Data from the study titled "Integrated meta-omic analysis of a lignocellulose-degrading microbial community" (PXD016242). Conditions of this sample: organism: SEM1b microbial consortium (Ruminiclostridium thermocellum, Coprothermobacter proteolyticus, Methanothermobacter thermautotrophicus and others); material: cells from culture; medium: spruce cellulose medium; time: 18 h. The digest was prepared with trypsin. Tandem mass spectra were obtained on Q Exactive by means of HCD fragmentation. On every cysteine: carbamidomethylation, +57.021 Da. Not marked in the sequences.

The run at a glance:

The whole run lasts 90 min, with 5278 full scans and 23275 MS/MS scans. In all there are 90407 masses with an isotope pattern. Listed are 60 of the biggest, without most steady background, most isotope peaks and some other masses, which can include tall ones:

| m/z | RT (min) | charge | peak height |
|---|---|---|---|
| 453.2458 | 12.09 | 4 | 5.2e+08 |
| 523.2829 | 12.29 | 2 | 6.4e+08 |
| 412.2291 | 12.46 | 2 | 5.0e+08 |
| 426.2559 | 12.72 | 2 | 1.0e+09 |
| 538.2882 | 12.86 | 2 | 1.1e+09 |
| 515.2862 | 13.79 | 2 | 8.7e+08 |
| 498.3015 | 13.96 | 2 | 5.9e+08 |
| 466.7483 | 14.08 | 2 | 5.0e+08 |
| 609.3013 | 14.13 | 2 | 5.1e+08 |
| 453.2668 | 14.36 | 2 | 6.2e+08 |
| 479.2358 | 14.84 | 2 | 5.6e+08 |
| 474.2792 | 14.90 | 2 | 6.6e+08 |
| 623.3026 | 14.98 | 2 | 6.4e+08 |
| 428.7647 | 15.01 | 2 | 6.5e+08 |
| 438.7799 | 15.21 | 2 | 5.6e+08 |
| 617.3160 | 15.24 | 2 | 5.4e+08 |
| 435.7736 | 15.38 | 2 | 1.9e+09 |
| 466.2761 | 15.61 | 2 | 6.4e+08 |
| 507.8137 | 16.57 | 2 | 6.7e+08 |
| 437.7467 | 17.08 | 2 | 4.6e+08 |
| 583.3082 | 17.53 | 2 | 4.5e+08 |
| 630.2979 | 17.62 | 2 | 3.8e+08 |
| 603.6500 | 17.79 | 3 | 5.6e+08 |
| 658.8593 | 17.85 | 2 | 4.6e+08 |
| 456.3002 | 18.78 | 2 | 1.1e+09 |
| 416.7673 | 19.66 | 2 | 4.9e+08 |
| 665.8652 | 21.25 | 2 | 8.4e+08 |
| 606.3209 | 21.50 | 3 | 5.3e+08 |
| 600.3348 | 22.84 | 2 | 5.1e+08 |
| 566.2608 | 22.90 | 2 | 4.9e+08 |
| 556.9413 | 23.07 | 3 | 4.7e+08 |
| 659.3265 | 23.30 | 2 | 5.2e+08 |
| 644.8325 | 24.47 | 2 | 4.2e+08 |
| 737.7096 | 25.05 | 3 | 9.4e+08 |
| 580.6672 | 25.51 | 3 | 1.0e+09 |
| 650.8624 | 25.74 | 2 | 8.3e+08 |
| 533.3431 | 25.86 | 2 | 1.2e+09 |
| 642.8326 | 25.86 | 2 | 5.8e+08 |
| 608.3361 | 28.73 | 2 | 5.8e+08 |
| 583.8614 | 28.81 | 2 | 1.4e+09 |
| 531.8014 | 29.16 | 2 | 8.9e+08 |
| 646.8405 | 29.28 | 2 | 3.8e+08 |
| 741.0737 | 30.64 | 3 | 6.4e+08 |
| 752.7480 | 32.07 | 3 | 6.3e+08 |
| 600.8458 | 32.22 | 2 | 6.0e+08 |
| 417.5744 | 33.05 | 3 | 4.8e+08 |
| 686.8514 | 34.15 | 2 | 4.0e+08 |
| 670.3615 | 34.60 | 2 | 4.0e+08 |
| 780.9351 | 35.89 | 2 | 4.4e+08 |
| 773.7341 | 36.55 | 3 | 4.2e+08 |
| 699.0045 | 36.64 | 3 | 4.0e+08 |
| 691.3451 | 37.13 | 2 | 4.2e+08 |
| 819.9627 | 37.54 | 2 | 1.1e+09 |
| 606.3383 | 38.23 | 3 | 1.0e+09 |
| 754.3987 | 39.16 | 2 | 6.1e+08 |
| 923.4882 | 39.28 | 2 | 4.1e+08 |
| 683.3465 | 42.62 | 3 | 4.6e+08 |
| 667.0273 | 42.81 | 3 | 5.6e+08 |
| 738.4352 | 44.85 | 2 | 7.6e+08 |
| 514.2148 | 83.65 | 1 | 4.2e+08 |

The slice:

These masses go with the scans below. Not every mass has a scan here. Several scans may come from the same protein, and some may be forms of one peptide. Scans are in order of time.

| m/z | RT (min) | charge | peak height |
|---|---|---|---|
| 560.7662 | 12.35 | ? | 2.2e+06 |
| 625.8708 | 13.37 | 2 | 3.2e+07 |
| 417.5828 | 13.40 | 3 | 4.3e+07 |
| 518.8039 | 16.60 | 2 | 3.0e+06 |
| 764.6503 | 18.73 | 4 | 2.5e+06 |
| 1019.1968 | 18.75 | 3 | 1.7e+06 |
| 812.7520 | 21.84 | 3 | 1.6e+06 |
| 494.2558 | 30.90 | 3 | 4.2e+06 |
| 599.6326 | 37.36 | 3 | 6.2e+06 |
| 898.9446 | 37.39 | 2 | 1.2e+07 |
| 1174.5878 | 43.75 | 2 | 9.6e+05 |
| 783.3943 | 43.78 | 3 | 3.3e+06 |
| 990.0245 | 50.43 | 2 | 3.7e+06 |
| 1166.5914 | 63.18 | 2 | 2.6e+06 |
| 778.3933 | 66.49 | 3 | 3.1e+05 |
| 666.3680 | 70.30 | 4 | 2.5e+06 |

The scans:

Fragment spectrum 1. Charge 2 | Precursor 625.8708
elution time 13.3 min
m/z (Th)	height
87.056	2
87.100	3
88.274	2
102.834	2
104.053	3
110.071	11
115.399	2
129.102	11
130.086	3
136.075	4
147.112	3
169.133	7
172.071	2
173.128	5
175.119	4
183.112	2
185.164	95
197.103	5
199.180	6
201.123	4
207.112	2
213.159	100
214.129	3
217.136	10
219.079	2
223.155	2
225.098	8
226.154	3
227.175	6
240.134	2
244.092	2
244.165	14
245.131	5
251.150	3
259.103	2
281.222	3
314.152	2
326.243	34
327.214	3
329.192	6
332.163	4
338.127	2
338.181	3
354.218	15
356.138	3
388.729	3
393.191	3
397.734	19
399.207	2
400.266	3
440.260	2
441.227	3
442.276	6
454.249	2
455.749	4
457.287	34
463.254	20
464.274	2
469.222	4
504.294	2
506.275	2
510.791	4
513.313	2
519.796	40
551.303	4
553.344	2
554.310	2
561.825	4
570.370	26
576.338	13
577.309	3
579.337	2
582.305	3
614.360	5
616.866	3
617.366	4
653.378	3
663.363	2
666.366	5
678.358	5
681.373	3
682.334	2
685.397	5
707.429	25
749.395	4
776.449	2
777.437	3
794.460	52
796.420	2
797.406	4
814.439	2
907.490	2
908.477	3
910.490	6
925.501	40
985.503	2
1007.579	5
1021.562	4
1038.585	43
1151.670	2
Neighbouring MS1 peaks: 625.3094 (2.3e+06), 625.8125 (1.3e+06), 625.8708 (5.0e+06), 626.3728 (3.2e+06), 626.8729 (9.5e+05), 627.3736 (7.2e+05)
Match: VILMSHLGRPK
Assignment confidence: 0.99
Other possibilities: none
Annotated peaks:
104.053 → Imm-M
110.071 → Imm-H
129.102 → y1-H2O+
130.086 → y1-NH3+
147.112 → y1+
185.164 → a2+
197.103 → internal-SH-CO
199.180 → internal-IL-CO
213.159 → b2+
214.129 → internal-GR
217.136 → internal-LM-CO
219.079 → internal-MS
223.155 → internal-HL-CO
225.098 → internal-SH
226.154 → y2-H2O+
227.175 → internal-IL
244.165 → y2+
245.131 → internal-LM
251.150 → internal-HL
314.152 → internal-LMS-H2O
326.243 → b3+
327.214 → internal-LGR
332.163 → internal-LMS
338.127 → internal-MSH-H2O
338.181 → internal-SHL
354.218 → y6++
356.138 → internal-MSH
388.729 → b7-H2O++
397.734 → b7++
400.266 → y3+
440.260 → y4-NH3+
454.249 → y8-H2O++
457.287 → b4+
463.254 → y8++
464.274 → internal-HLGR
469.222 → internal-LMSH
504.294 → b9++
510.791 → y9-H2O++
519.796 → y9++
553.344 → y5-NH3+
570.370 → y5+
576.338 → y10++
616.866 → precursor-H2O++
617.366 → precursor-H2O++ iso1
653.378 → a6+
663.363 → b6-H2O+
681.373 → b6+
707.429 → y6+
776.449 → b7-H2O+
777.437 → y7-NH3+
794.460 → b7+
907.490 → y8-H2O+
908.477 → y8-NH3+
925.501 → y8+
1007.579 → b9+
1021.562 → y9-NH3+
1038.585 → y9+
1151.670 → y10+
Probably co-isolated: LSGNEATAIAM(ox)R, 2+, precursor 625.31. Ions: y1+ 175.119, b2+ 201.123, y3+ 393.191, y4+ 506.275, y5+ 577.309, y6+ 678.358, y7+ 749.395

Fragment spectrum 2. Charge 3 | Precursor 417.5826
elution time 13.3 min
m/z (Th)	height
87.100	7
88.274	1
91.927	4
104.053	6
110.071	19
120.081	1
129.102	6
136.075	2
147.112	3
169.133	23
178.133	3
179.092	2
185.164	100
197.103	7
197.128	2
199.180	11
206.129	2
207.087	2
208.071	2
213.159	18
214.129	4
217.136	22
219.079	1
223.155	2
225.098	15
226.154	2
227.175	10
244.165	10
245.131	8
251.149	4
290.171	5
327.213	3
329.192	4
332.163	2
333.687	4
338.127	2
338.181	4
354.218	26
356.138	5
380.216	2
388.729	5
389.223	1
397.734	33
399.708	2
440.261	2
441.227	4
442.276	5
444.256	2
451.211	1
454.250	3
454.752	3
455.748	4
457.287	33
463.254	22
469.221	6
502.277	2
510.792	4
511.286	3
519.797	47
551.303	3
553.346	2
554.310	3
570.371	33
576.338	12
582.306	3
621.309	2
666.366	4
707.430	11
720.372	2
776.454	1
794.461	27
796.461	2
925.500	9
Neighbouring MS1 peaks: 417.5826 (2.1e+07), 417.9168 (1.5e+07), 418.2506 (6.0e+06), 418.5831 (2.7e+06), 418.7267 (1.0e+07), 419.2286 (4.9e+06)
Same neutral mass as scan 1, in a different charge state and at about the same time. Recurring here: that scan's y2+, y5+, y6+, y6++, y8+, y8++, y9++ and y10++.
Match: VILMSHLGRPK
Assignment confidence: 0.90
Other possibilities: none
Annotated peaks:
104.053 → Imm-M
110.071 → Imm-H
129.102 → y1-H2O+
147.112 → y1+
185.164 → a2+
197.103 → internal-SH-CO
199.180 → internal-IL-CO
207.087 → internal-SH-H2O
213.159 → b2+
214.129 → internal-GR
217.136 → internal-LM-CO
219.079 → internal-MS
223.155 → internal-HL-CO
225.098 → internal-SH
226.154 → y2-H2O+
227.175 → internal-IL
244.165 → y2+
245.131 → internal-LM
251.149 → internal-HL
327.213 → internal-LGR
332.163 → internal-LMS
338.127 → internal-MSH-H2O
338.181 → internal-SHL
354.218 → y6++
356.138 → internal-MSH
388.729 → b7-H2O++
389.223 → y7-NH3++
397.734 → b7++
440.261 → y4-NH3+
454.250 → y8-H2O++
454.752 → y8-H2O++ iso1
457.287 → b4+
463.254 → y8++
469.221 → internal-LMSH
510.792 → y9-H2O++
511.286 → y9-NH3++
519.797 → y9++
553.346 → y5-NH3+
570.371 → y5+
576.338 → y10++
707.430 → y6+
776.454 → b7-H2O+
794.461 → b7+
925.500 → y8+

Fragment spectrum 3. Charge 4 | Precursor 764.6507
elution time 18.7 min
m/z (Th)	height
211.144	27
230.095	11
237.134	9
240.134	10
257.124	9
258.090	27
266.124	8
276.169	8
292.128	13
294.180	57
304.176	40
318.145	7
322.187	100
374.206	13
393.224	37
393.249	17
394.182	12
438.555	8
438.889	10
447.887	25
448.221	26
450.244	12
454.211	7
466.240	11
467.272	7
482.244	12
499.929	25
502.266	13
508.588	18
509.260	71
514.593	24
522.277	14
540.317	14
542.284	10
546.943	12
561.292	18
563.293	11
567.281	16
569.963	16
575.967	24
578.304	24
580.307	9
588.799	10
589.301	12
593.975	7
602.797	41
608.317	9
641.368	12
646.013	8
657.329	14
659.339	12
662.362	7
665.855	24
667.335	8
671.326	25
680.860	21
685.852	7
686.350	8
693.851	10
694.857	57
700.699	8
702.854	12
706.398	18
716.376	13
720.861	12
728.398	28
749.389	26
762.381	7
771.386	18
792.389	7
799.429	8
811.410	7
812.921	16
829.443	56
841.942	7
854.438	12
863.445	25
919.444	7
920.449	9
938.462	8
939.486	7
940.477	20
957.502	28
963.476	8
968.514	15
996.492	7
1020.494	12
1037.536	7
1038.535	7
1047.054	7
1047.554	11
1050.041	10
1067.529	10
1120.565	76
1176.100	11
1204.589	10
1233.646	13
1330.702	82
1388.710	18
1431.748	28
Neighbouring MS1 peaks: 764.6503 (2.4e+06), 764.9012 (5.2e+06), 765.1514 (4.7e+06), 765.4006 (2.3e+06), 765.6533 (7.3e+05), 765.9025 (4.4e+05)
Match: AIHAGQKPCPVTGAHVTPIYQTSTFVFK
Assignment confidence: 0.99
Other possibilities: none
Annotated peaks:
211.144 → internal-PI
230.095 → internal-PC-CO
237.134 → internal-HV
257.124 → internal-AGQ
258.090 → internal-PC
266.124 → internal-HAG
276.169 → y2-H2O+
292.128 → internal-YQ
294.180 → y2+
304.176 → b3-H2O+
322.187 → b3+
374.206 → internal-PIY
393.224 → b4+
393.249 → y3+
394.182 → internal-HAGQ
450.244 → b5+
454.211 → internal-PCPV
482.244 → b9++
502.266 → internal-PIYQ
509.260 → b15+++
540.317 → y4+
542.284 → b16+++
563.293 → internal-PVTGAH
575.967 → b17+++
578.304 → b6+
580.307 → b11++
608.317 → b18+++
641.368 → y5+
646.013 → b19+++
659.339 → b13++
665.855 → y11++
685.852 → b14-H2O++
686.350 → b14-NH3++
694.857 → b14++
706.398 → b7+
716.376 → y12++
728.398 → y6+
812.921 → b16++
829.443 → y7+
854.438 → b17-H2O++
863.445 → b17++
939.486 → y8-H2O+
940.477 → y8-NH3+
957.502 → y8+
963.476 → b9+
968.514 → b19++
1038.535 → y19-NH3++
1047.054 → y19++
1047.554 → y19++ iso1
1050.041 → b20++
1120.565 → y9+
1233.646 → y10+
1330.702 → y11+
1388.710 → b14+
1431.748 → y12+

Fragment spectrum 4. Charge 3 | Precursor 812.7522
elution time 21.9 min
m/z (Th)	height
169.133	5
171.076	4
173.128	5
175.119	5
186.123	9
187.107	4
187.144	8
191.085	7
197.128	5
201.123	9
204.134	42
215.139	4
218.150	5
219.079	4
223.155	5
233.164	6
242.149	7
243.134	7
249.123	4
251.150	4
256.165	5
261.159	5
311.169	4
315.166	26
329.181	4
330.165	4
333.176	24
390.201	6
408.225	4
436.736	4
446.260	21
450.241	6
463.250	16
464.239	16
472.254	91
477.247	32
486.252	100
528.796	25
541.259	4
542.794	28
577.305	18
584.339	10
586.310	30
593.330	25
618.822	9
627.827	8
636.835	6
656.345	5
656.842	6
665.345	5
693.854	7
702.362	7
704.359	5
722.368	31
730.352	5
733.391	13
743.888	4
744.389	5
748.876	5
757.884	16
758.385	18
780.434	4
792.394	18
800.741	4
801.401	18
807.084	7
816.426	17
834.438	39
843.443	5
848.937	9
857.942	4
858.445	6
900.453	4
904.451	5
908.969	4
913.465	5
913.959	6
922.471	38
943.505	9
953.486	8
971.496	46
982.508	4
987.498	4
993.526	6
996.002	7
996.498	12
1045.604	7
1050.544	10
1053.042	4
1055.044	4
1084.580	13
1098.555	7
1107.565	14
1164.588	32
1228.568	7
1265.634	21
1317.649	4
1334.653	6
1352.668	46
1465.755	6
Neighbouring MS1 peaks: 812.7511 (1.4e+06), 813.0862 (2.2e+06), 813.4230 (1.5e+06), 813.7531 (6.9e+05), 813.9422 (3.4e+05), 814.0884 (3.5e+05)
Match: none found

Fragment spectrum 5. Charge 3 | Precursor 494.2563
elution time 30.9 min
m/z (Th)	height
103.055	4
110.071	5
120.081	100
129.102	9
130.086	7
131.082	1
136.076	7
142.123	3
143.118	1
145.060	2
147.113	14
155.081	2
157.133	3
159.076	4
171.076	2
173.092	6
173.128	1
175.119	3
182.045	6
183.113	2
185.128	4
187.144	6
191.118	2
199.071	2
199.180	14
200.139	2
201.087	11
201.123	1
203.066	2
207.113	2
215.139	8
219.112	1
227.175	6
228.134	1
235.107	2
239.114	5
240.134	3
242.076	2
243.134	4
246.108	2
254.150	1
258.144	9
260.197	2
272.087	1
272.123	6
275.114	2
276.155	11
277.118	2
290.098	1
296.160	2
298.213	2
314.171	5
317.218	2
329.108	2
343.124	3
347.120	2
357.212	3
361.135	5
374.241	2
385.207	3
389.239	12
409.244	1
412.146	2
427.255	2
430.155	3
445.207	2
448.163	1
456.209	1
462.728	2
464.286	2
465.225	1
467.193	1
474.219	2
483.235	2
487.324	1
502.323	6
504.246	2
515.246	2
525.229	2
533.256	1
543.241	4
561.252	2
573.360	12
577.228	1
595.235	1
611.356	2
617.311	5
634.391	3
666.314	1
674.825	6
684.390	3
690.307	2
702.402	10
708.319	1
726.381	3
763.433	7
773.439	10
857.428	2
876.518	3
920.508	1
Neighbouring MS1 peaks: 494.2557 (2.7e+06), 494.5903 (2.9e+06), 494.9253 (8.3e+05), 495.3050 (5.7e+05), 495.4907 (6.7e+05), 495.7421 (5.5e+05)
Match: ITGSDSFAEALLEK
Assignment confidence: 0.99
Other possibilities: none
Annotated peaks:
120.081 → Imm-F
129.102 → y1-H2O+
130.086 → y1-NH3+
131.082 → internal-TG-CO
145.060 → internal-GS
147.113 → y1+
157.133 → internal-AL-CO
159.076 → internal-TG
173.092 → internal-AE-CO
185.128 → internal-AL
187.144 → a2+
191.118 → internal-FA-CO
199.180 → internal-LL-CO
201.087 → internal-AE
203.066 → internal-SD
207.113 → internal-SF-CO
215.139 → b2+
219.112 → internal-FA
227.175 → internal-LL
235.107 → internal-SF
243.134 → internal-LE
246.108 → internal-TGS
254.150 → b3-H2O+
258.144 → y2-H2O+
272.087 → internal-SDS-H2O
272.123 → internal-AEA
276.155 → y2+
290.098 → internal-SDS
296.160 → internal-EAL-H2O
298.213 → internal-ALL
314.171 → internal-EAL
347.120 → internal-GSDS
361.135 → internal-TGSD
385.207 → internal-AEAL
389.239 → y3+
427.255 → internal-EALL
456.209 → b5-H2O+
474.219 → b5+
502.323 → y4+
533.256 → a6+
543.241 → b6-H2O+
561.252 → b6+
573.360 → y5+
684.390 → y6-H2O+
690.307 → b7-H2O+
702.402 → y6+
708.319 → b7+
773.439 → y7+
920.508 → y8+

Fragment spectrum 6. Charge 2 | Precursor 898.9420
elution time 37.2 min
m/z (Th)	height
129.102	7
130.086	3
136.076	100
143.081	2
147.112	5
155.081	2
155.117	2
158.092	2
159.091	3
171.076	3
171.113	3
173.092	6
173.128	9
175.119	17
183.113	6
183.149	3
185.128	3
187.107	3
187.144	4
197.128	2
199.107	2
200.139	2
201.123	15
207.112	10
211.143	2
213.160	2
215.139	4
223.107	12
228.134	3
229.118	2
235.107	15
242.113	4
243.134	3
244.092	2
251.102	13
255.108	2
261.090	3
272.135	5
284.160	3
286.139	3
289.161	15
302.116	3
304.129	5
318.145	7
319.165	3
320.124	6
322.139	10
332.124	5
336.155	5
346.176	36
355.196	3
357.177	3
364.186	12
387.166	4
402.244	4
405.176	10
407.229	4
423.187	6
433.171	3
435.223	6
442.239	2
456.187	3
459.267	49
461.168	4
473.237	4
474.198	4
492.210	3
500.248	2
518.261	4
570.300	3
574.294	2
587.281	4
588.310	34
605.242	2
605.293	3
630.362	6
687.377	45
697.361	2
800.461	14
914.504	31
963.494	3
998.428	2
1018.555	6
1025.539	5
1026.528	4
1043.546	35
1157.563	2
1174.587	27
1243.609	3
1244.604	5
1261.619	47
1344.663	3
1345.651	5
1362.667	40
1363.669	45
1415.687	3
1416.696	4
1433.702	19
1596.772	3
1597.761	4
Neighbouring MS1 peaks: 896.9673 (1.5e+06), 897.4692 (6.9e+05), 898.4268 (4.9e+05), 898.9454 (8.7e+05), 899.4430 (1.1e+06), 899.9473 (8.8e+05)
Match: LSYATSMENIVEGLNR
Assignment confidence: 0.99
Other possibilities: none
Annotated peaks:
136.076 → Imm-Y
155.081 → internal-AT-H2O
158.092 → y1-NH3+
171.113 → internal-GL
173.092 → internal-AT
173.128 → a2+
175.119 → y1+
183.113 → b2-H2O+
200.139 → internal-NI-CO
201.123 → b2+
207.112 → internal-YA-CO
213.160 → internal-IV
223.107 → internal-SY-CO
228.134 → internal-NI
229.118 → internal-VE
235.107 → internal-YA
244.092 → internal-EN
251.102 → internal-SY
261.090 → internal-ME
272.135 → y2-NH3+
286.139 → internal-VEG
289.161 → y2+
304.129 → internal-SYA-H2O
318.145 → internal-YAT-H2O
322.139 → internal-SYA
336.155 → internal-YAT
346.176 → b3-H2O+
357.177 → internal-ENI
364.186 → b3+
402.244 → y3+
407.229 → a4+
423.187 → internal-SYAT
435.223 → b4+
442.239 → y4-NH3+
459.267 → y4+
518.261 → b5-H2O+
570.300 → y5-H2O+
588.310 → y5+
605.293 → b6-H2O+
687.377 → y6+
800.461 → y7+
914.504 → y8+
1025.539 → y9-H2O+
1026.528 → y9-NH3+
1043.546 → y9+
1157.563 → y10-NH3+
1174.587 → y10+
1243.609 → y11-H2O+
1244.604 → y11-H2O+ iso1
1261.619 → y11+
1344.663 → y12-H2O+
1345.651 → y12-NH3+
1362.667 → y12+
1363.669 → y12+ iso1
1415.687 → y13-H2O+
1416.696 → y13-H2O+ iso1
1433.702 → y13+
1596.772 → y14+

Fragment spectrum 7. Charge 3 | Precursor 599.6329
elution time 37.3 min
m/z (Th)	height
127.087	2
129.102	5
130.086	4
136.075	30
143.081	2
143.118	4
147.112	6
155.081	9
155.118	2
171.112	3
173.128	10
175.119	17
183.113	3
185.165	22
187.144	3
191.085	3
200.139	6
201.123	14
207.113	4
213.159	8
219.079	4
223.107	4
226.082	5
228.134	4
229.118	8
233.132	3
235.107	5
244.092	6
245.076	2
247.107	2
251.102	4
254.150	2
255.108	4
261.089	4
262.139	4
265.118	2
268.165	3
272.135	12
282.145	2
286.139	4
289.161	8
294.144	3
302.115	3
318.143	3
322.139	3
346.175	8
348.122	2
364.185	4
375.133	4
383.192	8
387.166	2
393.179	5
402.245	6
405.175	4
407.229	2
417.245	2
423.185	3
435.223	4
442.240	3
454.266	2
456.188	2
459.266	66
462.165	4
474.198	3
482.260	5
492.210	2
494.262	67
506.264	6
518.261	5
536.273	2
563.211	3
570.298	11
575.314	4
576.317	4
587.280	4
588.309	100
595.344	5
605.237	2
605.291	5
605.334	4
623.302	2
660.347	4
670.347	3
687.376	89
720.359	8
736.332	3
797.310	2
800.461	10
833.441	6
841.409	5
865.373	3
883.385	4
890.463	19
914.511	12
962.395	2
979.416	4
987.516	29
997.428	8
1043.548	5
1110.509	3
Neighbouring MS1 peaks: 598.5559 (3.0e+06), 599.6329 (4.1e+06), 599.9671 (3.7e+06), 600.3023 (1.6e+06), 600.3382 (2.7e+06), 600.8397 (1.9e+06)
The same neutral mass as scan 6, in a different charge state and at about the same time. Recurring here: scan 6's y2+, y3+, y4+, y5+, y6+, y7+, y8+ and y9+.
Match: LSYATSMENIVEGLNR
Assignment confidence: 0.99
Other possibilities: none
Annotated peaks:
136.075 → Imm-Y
143.118 → internal-GL-CO
171.112 → internal-GL
173.128 → a2+
175.119 → y1+
183.113 → b2-H2O+
191.085 → internal-SM-CO
200.139 → internal-NI-CO
201.123 → b2+
207.113 → internal-YA-CO
219.079 → internal-SM
223.107 → internal-SY-CO
226.082 → internal-EN-H2O
228.134 → internal-NI
229.118 → internal-VE
235.107 → internal-YA
244.092 → internal-EN
251.102 → internal-SY
261.089 → internal-ME
272.135 → y2-NH3+
286.139 → internal-VEG
289.161 → y2+
322.139 → internal-SYA
346.175 → b3-H2O+
348.122 → internal-SME
364.185 → b3+
375.133 → internal-MEN
402.245 → y3+
407.229 → a4+
423.185 → internal-SYAT
435.223 → b4+
442.240 → y4-NH3+
459.266 → y4+
462.165 → internal-SMEN
518.261 → b5-H2O+
536.273 → b5+
570.298 → y5-H2O+
588.309 → y5+
605.291 → b6-H2O+
623.302 → b6+
670.347 → y6-NH3+
687.376 → y6+
736.332 → b7-H2O+
800.461 → y7+
865.373 → b8-H2O+
883.385 → b8+
914.511 → y8+
979.416 → b9-H2O+
997.428 → b9+
1043.548 → y9+
1110.509 → b10+
Probably co-isolated: VLPGIDVLMDK, 2+, precursor 600.34. Ions: y1+ 147.112, b2+ 213.159, y2+ 262.139, y3+ 393.179, y4+ 506.264, b6+ 595.344, y5+ 605.334, y6+ 720.359, y7+ 833.441, y8+ 890.463, y9+ 987.516

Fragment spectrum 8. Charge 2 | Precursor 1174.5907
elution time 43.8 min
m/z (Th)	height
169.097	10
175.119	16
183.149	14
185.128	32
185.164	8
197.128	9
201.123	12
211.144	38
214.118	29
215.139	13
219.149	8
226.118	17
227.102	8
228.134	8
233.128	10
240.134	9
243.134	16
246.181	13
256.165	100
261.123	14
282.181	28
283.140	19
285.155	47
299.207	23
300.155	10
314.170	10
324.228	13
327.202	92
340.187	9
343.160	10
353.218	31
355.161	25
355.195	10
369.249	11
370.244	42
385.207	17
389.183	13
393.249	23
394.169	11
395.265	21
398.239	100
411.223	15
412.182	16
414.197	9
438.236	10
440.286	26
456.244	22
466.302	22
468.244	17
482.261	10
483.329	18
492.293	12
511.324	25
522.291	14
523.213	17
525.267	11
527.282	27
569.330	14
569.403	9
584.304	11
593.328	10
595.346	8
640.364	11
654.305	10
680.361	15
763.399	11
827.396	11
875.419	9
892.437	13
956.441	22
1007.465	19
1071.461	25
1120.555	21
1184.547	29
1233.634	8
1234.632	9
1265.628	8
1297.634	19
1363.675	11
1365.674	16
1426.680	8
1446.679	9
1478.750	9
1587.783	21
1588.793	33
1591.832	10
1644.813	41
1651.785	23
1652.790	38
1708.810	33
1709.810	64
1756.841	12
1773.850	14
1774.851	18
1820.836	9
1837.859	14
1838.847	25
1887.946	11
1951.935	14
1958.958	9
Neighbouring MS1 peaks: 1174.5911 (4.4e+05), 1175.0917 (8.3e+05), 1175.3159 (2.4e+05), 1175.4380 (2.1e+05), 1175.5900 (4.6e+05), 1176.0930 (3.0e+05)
Match: AALAALEGPQEIIDEM(ox)SAEFVK
Assignment confidence: 0.99
Other possibilities: none
Annotated peaks:
246.181 → y2+
256.165 → b3+
283.140 → internal-GPQ
299.207 → a4+
300.155 → internal-LEG
314.170 → internal-ALE
327.202 → b4+
355.161 → internal-PQE
369.249 → internal-LAAL
370.244 → a5+
385.207 → internal-AALE
393.249 → y3+
398.239 → b5+
412.182 → internal-EGPQ
468.244 → internal-PQEI
483.329 → a6+
511.324 → b6+
522.291 → y4+
593.328 → y5+
640.364 → b7+
680.361 → y6+
763.399 → y7-CH4SO+
827.396 → y7+
892.437 → y8-CH4SO+
956.441 → y8+
1007.465 → y9-CH4SO+
1071.461 → y9+
1120.555 → y10-CH4SO+
1184.547 → y10+
1233.634 → y11-CH4SO+
1234.632 → y11-CH4SO+ iso1
1297.634 → y11+
1426.680 → y12+
1587.783 → y14-CH4SO+
1588.793 → y14-CH4SO+ iso1
1644.813 → y15-CH4SO+
1651.785 → y14+
1652.790 → y14+ iso1
1708.810 → y15+
1709.810 → y15+ iso1
1773.850 → y16-CH4SO+
1774.851 → y16-CH4SO+ iso1
1820.836 → y16-NH3+
1837.859 → y16+
1838.847 → y16+ iso1

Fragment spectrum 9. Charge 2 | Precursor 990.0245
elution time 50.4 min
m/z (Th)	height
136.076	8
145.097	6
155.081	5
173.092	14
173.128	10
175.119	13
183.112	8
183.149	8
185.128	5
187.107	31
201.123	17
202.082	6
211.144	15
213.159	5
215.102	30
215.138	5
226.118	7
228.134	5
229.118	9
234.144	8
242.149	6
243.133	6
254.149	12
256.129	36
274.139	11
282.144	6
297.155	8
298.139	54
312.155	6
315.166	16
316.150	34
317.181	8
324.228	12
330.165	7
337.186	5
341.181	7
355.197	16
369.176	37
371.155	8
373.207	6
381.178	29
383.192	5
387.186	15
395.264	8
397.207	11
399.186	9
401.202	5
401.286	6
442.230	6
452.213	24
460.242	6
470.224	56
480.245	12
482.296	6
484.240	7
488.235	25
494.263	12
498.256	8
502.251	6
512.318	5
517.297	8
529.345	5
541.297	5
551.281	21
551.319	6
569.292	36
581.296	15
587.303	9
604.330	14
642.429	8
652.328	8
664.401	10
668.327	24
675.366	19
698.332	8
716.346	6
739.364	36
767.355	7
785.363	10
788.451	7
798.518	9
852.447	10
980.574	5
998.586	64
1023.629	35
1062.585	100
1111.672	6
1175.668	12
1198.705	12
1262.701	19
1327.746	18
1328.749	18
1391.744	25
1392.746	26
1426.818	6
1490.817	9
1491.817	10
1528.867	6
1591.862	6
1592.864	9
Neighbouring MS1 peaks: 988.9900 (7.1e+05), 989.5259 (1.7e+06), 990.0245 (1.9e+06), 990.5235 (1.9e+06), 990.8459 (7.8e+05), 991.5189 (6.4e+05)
Match: DVTATVESLPLIASSIM(ox)SK at M+1
Assignment confidence: 0.90
Other possibilities: none
Annotated peaks:
145.097 → internal-TA-CO
155.081 → internal-TA-H2O
173.092 → internal-TA
173.128 → internal-VT-CO
183.112 → internal-VT-H2O
183.149 → internal-LP-CO
185.128 → internal-IA
187.107 → a2+
201.123 → internal-VT
211.144 → internal-LP
215.102 → b2+
229.118 → internal-VE
234.144 → y2+
256.129 → internal-TAT-H2O
274.139 → internal-TAT
298.139 → b3-H2O+
312.155 → internal-TVE-H2O
316.150 → b3+
317.181 → y3-CH4SO+
324.228 → internal-LPL
330.165 → internal-TVE
369.176 → b4-H2O+
373.207 → internal-VTAT
381.178 → y3+
387.186 → b4+
395.264 → internal-PLIA
401.202 → internal-ATVE
460.242 → a5+
470.224 → b5-H2O+
482.296 → internal-PLIAS
488.235 → b5+
494.263 → y4+
517.297 → y5-CH4SO+
569.292 → b6-H2O+
581.296 → y5+
587.303 → b6+
604.330 → y6-CH4SO+
668.327 → y6+
675.366 → y7-CH4SO+
698.332 → b7-H2O+
716.346 → b7+
739.364 → y7+
785.363 → b8-H2O+
788.451 → y8-CH4SO+
852.447 → y8+
998.586 → y10-CH4SO+
1062.585 → y10+
1111.672 → y11-CH4SO+
1175.668 → y11+
1198.705 → y12-CH4SO+
1262.701 → y12+
1327.746 → y13-CH4SO+
1328.749 → y13-CH4SO+ iso1
1391.744 → y13+
1392.746 → y13+ iso1
1426.818 → y14-CH4SO+
1490.817 → y14+
1491.817 → y14+ iso1
1591.862 → y15+
1592.864 → y15+ iso1

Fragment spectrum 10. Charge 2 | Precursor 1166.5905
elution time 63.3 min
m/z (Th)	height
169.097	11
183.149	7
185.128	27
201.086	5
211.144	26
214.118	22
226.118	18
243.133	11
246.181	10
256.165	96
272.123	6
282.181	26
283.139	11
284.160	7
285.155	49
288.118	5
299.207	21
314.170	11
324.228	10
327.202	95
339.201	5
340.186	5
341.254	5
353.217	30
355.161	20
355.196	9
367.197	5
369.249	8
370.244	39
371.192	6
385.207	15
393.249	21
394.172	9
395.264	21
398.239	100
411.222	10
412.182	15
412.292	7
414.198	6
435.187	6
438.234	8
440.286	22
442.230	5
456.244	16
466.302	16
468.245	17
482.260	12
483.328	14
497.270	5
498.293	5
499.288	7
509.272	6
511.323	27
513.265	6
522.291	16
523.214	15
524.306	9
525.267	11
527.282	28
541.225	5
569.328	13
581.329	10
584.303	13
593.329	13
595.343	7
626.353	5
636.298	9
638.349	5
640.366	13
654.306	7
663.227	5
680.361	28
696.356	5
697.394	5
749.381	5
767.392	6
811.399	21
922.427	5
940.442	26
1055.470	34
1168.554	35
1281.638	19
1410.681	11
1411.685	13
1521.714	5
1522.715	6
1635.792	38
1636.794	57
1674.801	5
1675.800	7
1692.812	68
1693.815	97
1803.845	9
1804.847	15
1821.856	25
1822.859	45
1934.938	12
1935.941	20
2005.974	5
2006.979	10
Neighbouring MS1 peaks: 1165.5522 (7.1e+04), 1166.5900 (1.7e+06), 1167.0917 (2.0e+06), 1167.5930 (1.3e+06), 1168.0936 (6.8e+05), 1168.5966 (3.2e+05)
Against scan 8, the neutral mass is about 16.00 Da lighter. Recurring here: that scan's b5+, b6+, b7+, y2+, y3+, y4+, y5+ and y6+. Moved by the same mass: scan 8's y7+ to 811.399, y8+ to 940.442, y9+ to 1055.470, y10+ to 1168.554, y11+ to 1281.638.
Match: AALAALEGPQEIIDEMSAEFVK
Assignment confidence: 0.99
Other possibilities: none
Annotated peaks:
185.128 → internal-AL
201.086 → internal-AE
226.118 → internal-PQ
243.133 → internal-LE
246.181 → y2+
256.165 → b3+
283.139 → internal-GPQ
288.118 → internal-SAE
299.207 → a4+
314.170 → internal-ALE
327.202 → b4+
355.161 → internal-PQE
369.249 → internal-LAAL
370.244 → a5+
371.192 → internal-QEI
385.207 → internal-AALE
393.249 → y3+
398.239 → b5+
412.182 → internal-EGPQ
435.187 → internal-SAEF
468.245 → internal-PQEI
483.328 → a6+
511.323 → b6+
522.291 → y4+
581.329 → internal-PQEII
593.329 → y5+
640.366 → b7+
680.361 → y6+
696.356 → internal-PQEIID
697.394 → b8+
811.399 → y7+
922.427 → y8-H2O+
940.442 → y8+
1055.470 → y9+
1168.554 → y10+
1281.638 → y11+
1410.681 → y12+
1411.685 → y12+ iso1
1521.714 → y13-NH3+
1522.715 → y13-NH3+ iso1
1635.792 → y14+
1636.794 → y14+ iso1
1674.801 → y15-H2O+
1675.800 → y15-NH3+
1692.812 → y15+
1693.815 → y15+ iso1
1803.845 → y16-H2O+
1804.847 → y16-H2O+ iso1
1821.856 → y16+
1822.859 → y16+ iso1
1934.938 → y17+
1935.941 → y17+ iso1
2005.974 → y18+
2006.979 → y18+ iso1

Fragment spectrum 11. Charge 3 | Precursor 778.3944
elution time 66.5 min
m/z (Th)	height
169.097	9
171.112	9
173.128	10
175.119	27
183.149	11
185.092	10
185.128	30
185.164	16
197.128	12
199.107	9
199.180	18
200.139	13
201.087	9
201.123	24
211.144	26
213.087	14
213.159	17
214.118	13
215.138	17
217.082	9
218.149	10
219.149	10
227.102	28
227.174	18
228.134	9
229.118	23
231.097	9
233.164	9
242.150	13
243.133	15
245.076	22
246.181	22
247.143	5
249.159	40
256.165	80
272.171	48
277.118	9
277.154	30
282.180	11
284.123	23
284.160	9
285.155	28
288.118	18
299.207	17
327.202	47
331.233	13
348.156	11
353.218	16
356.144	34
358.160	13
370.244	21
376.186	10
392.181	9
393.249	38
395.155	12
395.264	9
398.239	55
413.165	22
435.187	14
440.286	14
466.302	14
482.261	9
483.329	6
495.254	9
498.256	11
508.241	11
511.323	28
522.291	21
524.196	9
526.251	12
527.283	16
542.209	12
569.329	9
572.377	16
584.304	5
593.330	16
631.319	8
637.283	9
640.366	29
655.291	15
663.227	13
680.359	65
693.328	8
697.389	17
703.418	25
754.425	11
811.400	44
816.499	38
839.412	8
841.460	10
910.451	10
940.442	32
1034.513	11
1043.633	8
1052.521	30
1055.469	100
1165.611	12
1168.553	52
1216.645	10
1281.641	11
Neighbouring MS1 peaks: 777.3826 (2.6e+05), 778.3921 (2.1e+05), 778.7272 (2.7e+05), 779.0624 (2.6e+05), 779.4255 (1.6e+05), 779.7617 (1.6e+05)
Compared with scan 10, the neutral mass is about 0.99 Da heavier. Recurring here: that scan's y4+, y5+, y6+, y7+, y8+, y9+, y10+ and y11+.
Match: AALAALEGPQ(deam)EIIDEMSAEFVK
Assignment confidence: 0.90
Other possibilities: AALAALEGPQEIIDEMSAEFVK at M+1 (0.05)
Either deamidation, or the instrument picked a heavier isotope.
Annotated peaks (best match):
197.128 → y3++
246.181 → y2+
256.165 → b3+
284.123 → internal-EGP
288.118 → internal-SAE
299.207 → a4+
327.202 → b4+
348.156 → internal-AEF
356.144 → internal-PQ(deam)E
358.160 → internal-IDE
370.244 → a5+
376.186 → internal-EFV
393.249 → y3+
398.239 → b5+
413.165 → internal-EGPQ(deam)
435.187 → internal-SAEF
483.329 → a6+
511.323 → b6+
522.291 → y4+
593.330 → y5+
640.366 → b7+
680.359 → y6+
697.389 → b8+
811.400 → y7+
940.442 → y8+
1034.513 → b11-H2O+
1052.521 → b11+
1055.469 → y9+
1165.611 → b12+
1168.553 → y10+
1281.641 → y11+

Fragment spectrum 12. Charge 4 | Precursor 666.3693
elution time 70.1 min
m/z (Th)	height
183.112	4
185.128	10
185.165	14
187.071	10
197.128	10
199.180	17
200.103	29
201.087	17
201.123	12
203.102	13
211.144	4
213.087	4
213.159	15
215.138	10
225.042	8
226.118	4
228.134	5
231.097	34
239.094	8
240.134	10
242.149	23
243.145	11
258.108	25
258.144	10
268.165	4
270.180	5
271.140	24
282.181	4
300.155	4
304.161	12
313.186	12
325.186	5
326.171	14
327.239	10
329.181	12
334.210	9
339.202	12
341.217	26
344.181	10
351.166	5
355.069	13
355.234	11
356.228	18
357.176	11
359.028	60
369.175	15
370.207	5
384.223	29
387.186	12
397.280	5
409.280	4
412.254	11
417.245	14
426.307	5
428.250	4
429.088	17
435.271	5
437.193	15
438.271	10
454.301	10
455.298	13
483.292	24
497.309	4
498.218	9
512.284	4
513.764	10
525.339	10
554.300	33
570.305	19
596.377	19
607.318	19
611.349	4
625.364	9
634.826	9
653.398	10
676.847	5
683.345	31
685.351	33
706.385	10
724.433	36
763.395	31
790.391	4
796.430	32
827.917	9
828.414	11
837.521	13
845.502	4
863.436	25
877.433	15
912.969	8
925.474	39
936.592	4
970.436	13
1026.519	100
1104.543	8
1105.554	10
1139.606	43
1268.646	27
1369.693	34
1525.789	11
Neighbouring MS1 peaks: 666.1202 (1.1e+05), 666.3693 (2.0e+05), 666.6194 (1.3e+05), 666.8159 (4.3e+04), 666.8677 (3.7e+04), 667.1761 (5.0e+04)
Match: no confident match
Several fragments fit a peptide of similar m/z: AGAALVLAGLVAEGVTEITEIEHIER, 4+, precursor 666.12. Ions: b3+ 200.103, b4+ 271.140, y2+ 304.161, b5+ 384.223, y3+ 417.245, b6+ 483.292, b7+ 596.377, y5+ 683.345, b9+ 724.433, y6+ 796.430, b10+ 837.521, y7+ 925.474, b11+ 936.592, y8+ 1026.519, y9+ 1139.606, y10+ 1268.646, y11+ 1369.693, y13+ 1525.789

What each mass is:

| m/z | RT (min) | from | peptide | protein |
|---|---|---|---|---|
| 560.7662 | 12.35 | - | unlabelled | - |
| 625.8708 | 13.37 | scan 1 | VILMSHLGRPK | pgk |
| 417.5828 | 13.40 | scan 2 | VILMSHLGRPK | pgk |
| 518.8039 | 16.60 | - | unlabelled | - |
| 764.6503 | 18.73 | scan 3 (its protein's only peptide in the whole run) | AIHAGQKPCPVTGAHVTPIYQTSTFVFK | mdeA (rests on one peptide) |
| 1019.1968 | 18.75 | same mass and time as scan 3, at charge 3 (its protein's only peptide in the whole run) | AIHAGQKPCPVTGAHVTPIYQTSTFVFK | mdeA (rests on one peptide) |
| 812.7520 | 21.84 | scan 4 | unlabelled | - |
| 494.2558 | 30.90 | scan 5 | ITGSDSFAEALLEK | Aminotransferase (A3DDG1) |
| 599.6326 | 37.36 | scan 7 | LSYATSMENIVEGLNR | Aminotransferase (A3DDG1) |
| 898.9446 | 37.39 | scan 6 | LSYATSMENIVEGLNR | Aminotransferase (A3DDG1) |
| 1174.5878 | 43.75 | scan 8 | AALAALEGPQEIIDEM(ox)SAEFVK | Aminotransferase (A3DDG1) |
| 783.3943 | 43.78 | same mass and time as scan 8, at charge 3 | AALAALEGPQEIIDEM(ox)SAEFVK | Aminotransferase (A3DDG1) |
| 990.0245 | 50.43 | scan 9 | DVTATVESLPLIASSIM(ox)SK at M+1 | pdp |
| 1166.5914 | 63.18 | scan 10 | AALAALEGPQEIIDEMSAEFVK | Aminotransferase (A3DDG1) |
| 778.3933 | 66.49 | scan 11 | AALAALEGPQ(deam)EIIDEMSAEFVK | Aminotransferase (A3DDG1) |
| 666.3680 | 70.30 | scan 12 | unlabelled | - |

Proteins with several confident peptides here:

- Scans 5, 6, 7, 8, 10 and 11: 3 peptides of Aminotransferase (Cthe_0755, A3DDG1, Acetivibrio thermocellus). These scans cover residues 277-298, 341-354 and 373-388 of its 395 residues.